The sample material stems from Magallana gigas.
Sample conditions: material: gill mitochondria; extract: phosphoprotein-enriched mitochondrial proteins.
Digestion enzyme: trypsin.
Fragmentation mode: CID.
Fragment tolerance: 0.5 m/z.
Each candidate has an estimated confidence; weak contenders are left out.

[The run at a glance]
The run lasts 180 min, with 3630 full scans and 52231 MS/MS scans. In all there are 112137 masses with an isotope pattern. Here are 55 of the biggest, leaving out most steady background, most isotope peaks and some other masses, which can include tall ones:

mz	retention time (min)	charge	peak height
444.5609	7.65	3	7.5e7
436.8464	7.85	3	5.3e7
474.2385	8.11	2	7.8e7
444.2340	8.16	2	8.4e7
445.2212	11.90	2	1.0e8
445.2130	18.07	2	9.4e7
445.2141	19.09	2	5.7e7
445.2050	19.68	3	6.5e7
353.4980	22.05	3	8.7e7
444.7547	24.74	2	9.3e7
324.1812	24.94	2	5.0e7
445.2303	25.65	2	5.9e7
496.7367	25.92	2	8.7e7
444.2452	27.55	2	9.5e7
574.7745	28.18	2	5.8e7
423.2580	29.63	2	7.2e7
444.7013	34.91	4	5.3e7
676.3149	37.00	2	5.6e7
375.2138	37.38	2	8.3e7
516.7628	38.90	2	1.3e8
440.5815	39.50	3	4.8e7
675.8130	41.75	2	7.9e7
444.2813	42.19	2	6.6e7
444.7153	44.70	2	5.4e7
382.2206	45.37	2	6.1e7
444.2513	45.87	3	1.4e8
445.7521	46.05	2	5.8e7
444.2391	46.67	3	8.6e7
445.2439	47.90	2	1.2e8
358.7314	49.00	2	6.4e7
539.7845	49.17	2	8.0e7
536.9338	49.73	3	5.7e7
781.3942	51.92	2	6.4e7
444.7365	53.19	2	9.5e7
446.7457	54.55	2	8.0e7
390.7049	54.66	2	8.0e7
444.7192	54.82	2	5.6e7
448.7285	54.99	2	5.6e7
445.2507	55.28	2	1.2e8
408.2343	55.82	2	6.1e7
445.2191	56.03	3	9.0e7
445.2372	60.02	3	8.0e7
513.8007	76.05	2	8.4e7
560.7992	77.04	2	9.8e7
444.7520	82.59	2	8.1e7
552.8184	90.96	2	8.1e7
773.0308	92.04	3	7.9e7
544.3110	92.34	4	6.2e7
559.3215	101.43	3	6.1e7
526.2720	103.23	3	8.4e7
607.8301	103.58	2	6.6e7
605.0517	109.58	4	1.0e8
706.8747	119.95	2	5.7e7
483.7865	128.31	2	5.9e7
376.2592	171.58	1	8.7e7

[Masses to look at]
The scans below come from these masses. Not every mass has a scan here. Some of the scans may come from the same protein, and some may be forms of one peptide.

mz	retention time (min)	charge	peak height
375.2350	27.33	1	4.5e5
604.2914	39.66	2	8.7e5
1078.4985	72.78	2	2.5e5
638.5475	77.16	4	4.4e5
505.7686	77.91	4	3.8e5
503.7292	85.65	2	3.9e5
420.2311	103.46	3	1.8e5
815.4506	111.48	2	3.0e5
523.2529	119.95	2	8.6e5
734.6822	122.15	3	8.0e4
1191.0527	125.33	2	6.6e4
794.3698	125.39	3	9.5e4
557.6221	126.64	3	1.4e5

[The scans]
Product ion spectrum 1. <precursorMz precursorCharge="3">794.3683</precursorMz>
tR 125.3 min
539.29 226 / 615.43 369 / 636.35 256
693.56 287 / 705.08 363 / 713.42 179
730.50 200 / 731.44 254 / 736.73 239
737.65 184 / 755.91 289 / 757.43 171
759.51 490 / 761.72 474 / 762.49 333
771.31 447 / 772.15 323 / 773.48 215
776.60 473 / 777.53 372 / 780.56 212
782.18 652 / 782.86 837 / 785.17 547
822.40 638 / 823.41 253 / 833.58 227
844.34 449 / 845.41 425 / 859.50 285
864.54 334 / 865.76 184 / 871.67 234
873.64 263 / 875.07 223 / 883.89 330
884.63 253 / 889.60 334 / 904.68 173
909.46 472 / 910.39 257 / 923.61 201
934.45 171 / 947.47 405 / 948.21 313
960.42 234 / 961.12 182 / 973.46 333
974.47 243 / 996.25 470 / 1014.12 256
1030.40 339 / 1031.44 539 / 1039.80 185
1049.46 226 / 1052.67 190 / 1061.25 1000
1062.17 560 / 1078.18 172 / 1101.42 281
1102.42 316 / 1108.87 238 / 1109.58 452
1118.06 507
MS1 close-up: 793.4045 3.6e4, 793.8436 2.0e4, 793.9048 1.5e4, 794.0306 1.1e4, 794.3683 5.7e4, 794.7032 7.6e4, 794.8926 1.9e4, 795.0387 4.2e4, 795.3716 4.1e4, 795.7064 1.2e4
What it could be:
#1 IIQFLDENPGEESSWC[+57.0215]ESIK: 0.99
Fragment annotation:
615.43,b5+
636.35,y5+
693.56,b12++
705.08,y12++
713.42,b6-NH3+
730.50,b6+
761.72,y13++
780.56,b14++
822.40,y6+
823.41,y6+ M+1
859.50,b7+
873.64,b15++
883.89,y15++
909.46,y7+
910.39,y7+ M+1
973.46,b8+
974.47,b8+ M+1
1014.12,y17++
1078.18,y18++
1118.06,b19++

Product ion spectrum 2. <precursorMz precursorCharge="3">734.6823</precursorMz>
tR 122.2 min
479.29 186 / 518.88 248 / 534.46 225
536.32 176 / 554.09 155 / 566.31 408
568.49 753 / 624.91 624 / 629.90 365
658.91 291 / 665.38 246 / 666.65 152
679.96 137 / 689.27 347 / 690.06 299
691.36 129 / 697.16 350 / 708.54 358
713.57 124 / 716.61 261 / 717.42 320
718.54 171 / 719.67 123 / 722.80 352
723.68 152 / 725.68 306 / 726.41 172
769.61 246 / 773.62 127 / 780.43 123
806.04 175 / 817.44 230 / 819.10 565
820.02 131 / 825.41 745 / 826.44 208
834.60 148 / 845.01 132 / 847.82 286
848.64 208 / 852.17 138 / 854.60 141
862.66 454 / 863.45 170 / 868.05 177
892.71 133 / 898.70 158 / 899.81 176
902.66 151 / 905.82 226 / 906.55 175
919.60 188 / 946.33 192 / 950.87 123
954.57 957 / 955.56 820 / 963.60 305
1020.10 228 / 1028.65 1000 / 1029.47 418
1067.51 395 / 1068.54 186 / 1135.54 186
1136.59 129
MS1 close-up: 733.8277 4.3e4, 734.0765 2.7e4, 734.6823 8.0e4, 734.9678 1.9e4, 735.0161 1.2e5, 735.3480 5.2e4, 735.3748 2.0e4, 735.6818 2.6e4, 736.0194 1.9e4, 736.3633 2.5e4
What it could be:
#1 IGHIDPNC[+71.0371]DVIEC[+57.0215]VSNAFK: 0.70
#2 anything else: 0.30
Fragment annotation:
479.29,y4+
518.88,b9++
534.46,y9++
536.32,b5+
566.31,y5+
568.49,b10++
624.91,b11++
665.38,y6+
689.27,b12++
697.16,y18+++
769.61,b13++
819.10,b14++
825.41,y7+
826.44,y7+ M+1
862.66,b15++
919.60,b16++
954.57,y8+
1028.65,b18++
1067.51,y9+
1068.54,y9+ M+1
1135.54,b10+
1136.59,b10+ M+1

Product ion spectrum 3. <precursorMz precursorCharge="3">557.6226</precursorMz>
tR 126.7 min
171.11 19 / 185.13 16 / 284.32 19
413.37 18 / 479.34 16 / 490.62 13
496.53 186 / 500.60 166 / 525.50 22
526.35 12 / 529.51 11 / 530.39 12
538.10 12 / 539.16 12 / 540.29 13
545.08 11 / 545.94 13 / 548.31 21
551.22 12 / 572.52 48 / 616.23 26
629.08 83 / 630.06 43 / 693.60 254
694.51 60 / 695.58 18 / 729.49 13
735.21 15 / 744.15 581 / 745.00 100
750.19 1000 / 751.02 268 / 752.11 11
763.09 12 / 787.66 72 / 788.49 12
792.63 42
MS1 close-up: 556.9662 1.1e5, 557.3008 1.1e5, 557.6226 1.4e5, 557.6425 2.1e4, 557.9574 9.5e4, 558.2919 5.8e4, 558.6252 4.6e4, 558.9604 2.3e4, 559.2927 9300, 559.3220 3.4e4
What it could be:
#1 PSPMSLSELLHFGQK: 0.99
Fragment annotation:
496.53,y13+++
525.50,y14+++
616.23,y5+
744.15,y13++
787.66,y14++

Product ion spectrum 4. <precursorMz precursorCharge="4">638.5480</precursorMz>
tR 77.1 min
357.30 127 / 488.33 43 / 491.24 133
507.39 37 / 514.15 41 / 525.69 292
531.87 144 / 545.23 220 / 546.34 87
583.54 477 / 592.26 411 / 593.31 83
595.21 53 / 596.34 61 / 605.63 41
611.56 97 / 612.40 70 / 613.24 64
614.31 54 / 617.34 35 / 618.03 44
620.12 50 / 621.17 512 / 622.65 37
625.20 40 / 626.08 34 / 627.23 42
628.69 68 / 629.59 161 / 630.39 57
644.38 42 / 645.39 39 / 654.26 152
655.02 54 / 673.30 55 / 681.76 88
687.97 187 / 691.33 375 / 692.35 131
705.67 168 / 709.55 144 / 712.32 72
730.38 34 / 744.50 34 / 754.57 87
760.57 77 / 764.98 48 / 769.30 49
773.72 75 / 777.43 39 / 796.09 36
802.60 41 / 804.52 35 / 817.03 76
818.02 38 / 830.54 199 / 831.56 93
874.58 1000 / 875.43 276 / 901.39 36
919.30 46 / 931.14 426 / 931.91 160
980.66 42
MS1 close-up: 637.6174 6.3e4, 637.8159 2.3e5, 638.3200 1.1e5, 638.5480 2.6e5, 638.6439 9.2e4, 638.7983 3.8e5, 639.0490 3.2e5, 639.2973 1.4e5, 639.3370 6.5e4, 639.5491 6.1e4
What it could be:
#1 HIC[+57.0215]EHYHMQAPDLDIVTAEGSK: 0.99
Fragment annotation:
491.24,y5+
545.23,b13+++
583.54,b14+++
592.26,y6+
593.31,y6+ M+1
621.17,b15+++
654.26,b10++ or b16+++
673.30,y7-H2O+
687.97,b17+++
691.33,y7+
692.35,y7+ M+1
754.57,b19+++
804.52,y8+
817.03,b13++
874.58,b14++
901.39,y9-H2O+
919.30,y9+
931.14,b15++

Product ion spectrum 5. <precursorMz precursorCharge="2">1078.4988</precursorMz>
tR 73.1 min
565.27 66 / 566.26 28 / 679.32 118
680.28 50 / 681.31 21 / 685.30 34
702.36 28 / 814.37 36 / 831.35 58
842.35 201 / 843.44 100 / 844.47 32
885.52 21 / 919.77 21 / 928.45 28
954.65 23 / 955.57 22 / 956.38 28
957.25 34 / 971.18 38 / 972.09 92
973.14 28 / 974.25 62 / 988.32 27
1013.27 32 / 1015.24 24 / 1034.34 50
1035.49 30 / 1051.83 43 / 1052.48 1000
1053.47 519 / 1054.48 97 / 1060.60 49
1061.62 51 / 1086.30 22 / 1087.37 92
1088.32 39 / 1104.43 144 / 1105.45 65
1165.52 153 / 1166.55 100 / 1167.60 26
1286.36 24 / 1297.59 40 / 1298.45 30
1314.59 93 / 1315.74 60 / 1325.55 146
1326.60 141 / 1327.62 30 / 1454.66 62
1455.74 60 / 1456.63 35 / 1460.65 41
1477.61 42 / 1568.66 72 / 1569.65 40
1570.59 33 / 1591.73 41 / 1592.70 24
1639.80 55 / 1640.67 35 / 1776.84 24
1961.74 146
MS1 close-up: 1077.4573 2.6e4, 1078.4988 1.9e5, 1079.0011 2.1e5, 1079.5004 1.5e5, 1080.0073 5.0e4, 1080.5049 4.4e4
What it could be:
#1 VNSSEANEC[+57.0215]LPIYNTTTSR: 0.99
Fragment annotation:
565.27,y5+
566.26,y5+ M+1
679.32,y6+
680.28,y6+ M+1
685.30,b7-NH3+
702.36,b7+
814.37,b8-NH3+
831.35,b8+
842.35,y7+
843.44,y7+ M+1
928.45,y16++
972.09,y17++
974.25,b9-NH3+
1052.48,y9+
1053.47,y9+ M+1
1087.37,b10-NH3+
1088.32,b10-NH3+ M+1
1104.43,b10+
1105.45,b10+ M+1
1165.52,y10+
1166.55,y10+ M+1
1297.59,b12-NH3+
1298.45,b12-NH3+ M+1
1314.59,b12+
1315.74,b12+ M+1
1325.55,y11+
1326.60,y11+ M+1
1454.66,y12+
1455.74,y12+ M+1
1460.65,b13-NH3+
1477.61,b13+
1568.66,y13+
1569.65,y13+ M+1
1591.73,b14+
1592.70,b14+ M+1
1639.80,y14+
1640.67,y14+ M+1
1776.84,b16-NH3+

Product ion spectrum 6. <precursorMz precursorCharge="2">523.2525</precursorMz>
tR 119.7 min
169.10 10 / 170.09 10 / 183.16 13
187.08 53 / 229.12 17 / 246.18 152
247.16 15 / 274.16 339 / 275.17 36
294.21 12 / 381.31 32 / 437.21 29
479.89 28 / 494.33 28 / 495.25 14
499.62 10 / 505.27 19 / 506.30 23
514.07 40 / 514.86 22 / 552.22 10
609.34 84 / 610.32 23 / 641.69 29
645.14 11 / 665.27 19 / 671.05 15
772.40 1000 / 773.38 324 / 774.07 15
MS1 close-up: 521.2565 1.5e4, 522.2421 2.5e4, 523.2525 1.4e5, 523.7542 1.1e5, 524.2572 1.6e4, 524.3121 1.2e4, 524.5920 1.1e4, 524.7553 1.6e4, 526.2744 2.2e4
What it could be:
#1 SWYDLSFK: 0.99
Fragment annotation:
246.18,a2+
274.16,b2+
294.21,y2+
381.31,y3+
437.21,b3+
479.89,y7++
494.33,y4+
552.22,b4+
609.34,y5+
610.32,y5+ M+1
772.40,y6+
773.38,y6+ M+1

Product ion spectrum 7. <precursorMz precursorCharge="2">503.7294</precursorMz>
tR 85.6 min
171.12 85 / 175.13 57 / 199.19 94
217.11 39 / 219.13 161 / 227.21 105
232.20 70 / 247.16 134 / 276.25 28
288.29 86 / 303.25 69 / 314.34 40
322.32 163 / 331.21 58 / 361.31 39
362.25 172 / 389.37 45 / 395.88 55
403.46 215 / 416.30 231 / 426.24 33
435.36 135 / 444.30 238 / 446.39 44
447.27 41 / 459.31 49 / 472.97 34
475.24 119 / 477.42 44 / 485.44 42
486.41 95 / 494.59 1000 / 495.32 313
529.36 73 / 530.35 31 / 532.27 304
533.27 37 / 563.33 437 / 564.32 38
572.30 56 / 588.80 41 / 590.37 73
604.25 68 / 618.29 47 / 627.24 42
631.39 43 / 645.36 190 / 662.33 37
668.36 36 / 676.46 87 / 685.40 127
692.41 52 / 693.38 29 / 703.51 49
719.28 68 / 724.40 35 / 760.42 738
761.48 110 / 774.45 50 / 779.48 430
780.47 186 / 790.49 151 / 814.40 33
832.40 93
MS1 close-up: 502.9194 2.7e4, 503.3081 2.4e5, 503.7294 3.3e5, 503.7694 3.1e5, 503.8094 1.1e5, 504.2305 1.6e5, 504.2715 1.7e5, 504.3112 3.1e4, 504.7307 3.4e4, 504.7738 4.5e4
What it could be:
#1 DMDLEDIR: 0.99
Fragment annotation:
175.13,y1+
219.13,a2+
247.16,b2+
288.29,y2+
362.25,b3+
403.46,y3+
475.24,b4+
494.59,prec-H2O++
532.27,y4+
533.27,y4+ M+1
604.25,b5+
645.36,y5+
719.28,b6+
760.42,y6+
761.48,y6+ M+1
814.40,b7-H2O+
832.40,b7+

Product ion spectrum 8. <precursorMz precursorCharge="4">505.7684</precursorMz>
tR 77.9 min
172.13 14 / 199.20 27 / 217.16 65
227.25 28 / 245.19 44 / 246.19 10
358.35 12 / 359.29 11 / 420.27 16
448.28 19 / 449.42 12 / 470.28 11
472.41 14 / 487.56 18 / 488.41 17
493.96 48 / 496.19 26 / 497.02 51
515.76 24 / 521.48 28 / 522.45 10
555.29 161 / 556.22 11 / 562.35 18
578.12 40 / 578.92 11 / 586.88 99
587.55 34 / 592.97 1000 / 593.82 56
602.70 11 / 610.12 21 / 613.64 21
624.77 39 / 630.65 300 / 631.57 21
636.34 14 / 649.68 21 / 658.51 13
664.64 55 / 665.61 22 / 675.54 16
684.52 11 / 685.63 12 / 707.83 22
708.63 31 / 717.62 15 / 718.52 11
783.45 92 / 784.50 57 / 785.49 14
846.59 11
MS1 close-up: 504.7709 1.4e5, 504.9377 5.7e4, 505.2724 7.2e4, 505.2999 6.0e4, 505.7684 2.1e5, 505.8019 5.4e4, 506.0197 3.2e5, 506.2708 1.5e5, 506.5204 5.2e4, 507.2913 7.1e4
What it could be:
#1 MLLTQHAALFGNISNHPR: 0.95
Fragment annotation:
217.16,a2+
245.19,b2+
610.12,y5+
630.65,y17+++

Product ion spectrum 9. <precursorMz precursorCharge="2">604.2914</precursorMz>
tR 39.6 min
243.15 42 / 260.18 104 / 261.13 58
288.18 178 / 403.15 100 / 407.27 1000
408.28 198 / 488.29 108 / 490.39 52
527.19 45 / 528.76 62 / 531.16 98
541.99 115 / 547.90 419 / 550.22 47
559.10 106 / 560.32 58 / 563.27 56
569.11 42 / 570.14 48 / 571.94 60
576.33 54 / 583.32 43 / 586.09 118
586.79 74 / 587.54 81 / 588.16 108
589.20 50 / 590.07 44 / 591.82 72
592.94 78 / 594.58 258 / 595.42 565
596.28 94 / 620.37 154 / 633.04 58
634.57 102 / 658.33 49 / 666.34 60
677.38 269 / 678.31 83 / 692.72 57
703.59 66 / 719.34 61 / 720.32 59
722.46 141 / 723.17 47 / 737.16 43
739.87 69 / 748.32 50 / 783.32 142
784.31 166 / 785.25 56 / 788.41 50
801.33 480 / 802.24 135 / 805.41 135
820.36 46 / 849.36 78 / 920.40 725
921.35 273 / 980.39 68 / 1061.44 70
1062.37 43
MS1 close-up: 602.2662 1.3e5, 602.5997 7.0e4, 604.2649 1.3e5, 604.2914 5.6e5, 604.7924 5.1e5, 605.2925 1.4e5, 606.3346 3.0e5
What it could be:
#1 LC[+71.0371]DQGGGVPYK: 0.90
Fragment annotation:
260.18,a2+
288.18,b2+
403.15,b3+
407.27,y3+
408.28,y3+ M+1
488.29,y4-H2O+
531.16,b4+
547.90,y10++
563.27,y5+
570.14,b5-H2O+
588.16,b5+
589.20,b5+ M+1
595.42,prec-H2O++
620.37,y6+
677.38,y7+
678.31,y7+ M+1
783.32,b8-H2O+
784.31,b8-NH3+
785.25,b8-NH3+ M+1
788.41,y8-NH3+
801.33,b8+
802.24,b8+ M+1
805.41,y8+
920.40,y9+
921.35,y9+ M+1
1061.44,b10+
1062.37,b10+ M+1

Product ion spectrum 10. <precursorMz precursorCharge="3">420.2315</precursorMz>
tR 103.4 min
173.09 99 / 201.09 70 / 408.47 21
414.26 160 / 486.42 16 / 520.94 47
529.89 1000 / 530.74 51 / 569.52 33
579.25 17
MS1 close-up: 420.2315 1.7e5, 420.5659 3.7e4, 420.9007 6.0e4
What it could be:
#1 SLSELLHFGQK: 0.40
#2 anything else: 0.60
Fragment annotation:
173.09,a2+
201.09,b2+
414.26,prec-H2O+++
520.94,y9-H2O++
529.89,y9++

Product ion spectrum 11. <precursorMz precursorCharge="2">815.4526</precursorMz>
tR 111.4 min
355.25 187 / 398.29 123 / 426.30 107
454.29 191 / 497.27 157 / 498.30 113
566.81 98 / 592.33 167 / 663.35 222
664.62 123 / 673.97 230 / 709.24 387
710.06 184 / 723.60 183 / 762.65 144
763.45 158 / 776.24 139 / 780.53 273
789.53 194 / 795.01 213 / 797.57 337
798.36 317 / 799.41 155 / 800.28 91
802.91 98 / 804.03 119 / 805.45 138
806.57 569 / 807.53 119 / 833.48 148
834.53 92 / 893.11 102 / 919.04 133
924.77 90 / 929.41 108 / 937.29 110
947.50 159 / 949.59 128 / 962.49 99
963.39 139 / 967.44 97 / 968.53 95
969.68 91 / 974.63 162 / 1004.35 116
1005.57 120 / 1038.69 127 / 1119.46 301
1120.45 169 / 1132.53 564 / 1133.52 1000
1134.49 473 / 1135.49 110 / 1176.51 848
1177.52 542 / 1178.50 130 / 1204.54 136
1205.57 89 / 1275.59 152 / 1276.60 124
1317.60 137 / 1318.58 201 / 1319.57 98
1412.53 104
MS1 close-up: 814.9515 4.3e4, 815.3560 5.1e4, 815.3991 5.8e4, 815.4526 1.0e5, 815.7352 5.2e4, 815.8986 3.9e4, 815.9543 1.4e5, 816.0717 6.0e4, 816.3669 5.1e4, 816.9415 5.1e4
What it could be:
#1 ALVAVGN[+0.9840]GNGLAGFAVAK: 0.85
#2 ALVAVGNGN[+0.9840]GLAGFAVAK: 0.05
Fragment annotation, taking the likeliest candidate:
355.25,b4+
426.30,a5+
454.29,b5+
592.33,y6+
663.35,y7+
673.97,y15++
723.60,y16++
797.57,b9+
806.57,prec-H2O++
833.48,y9+
834.53,y9+ M+1
947.50,y10+
949.59,b11-H2O+
967.44,b11+
1119.46,y12+
1120.45,y12+ M+1
1176.51,y13+
1177.52,y13+ M+1
1275.59,y14+
1276.60,y14+ M+1

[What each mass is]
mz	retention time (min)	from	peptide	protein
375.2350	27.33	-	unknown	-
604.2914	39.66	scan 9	LC[+71.0371]DQGGGVPYK	Protein-serine/threonine kinase (K1RCH3)
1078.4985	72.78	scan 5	VNSSEANEC[+57.0215]LPIYNTTTSR	Protein-serine/threonine kinase (K1RCH3)
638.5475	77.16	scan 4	HIC[+57.0215]EHYHMQAPDLDIVTAEGSK	Protein-serine/threonine kinase (K1RCH3)
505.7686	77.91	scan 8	MLLTQHAALFGNISNHPR	Protein-serine/threonine kinase (K1RCH3)
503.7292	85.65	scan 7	DMDLEDIR	Allene oxide synthase-lipoxygenase protein (K1PVF1)
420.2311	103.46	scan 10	SLSELLHFGQK (only a guess)	Protein-serine/threonine kinase (K1RCH3), if the peptide is right
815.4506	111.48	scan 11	ALVAVGN[+0.9840]GNGLAGFAVAK (site uncertain)	28S ribosomal protein S5, mitochondrial (K1PCF3)
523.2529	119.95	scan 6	SWYDLSFK	Protein-serine/threonine kinase (K1RCH3)
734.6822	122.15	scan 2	IGHIDPNC[+71.0371]DVIEC[+57.0215]VSNAFK (uncertain)	Protein-serine/threonine kinase (K1RCH3), if the peptide is right
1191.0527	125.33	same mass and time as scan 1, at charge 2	IIQFLDENPGEESSWC[+57.0215]ESIK	FYVE, RhoGEF and PH domain-containing protein 1 (A0A8W8LS32)
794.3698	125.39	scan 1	IIQFLDENPGEESSWC[+57.0215]ESIK	FYVE, RhoGEF and PH domain-containing protein 1 (A0A8W8LS32)
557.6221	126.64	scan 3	PSPMSLSELLHFGQK	Protein-serine/threonine kinase (K1RCH3)

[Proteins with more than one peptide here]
- Scans 3, 4, 5, 6, 8 and 9: 6 peptides of Protein-serine/threonine kinase (CGI_10016563, K1RCH3, Magallana gigas). These scans cover residues 29-43, 86-93, 167-184, 208-229, 283-293 and 376-394 of its 438 residues. Scans 2 and 10 may belong here too.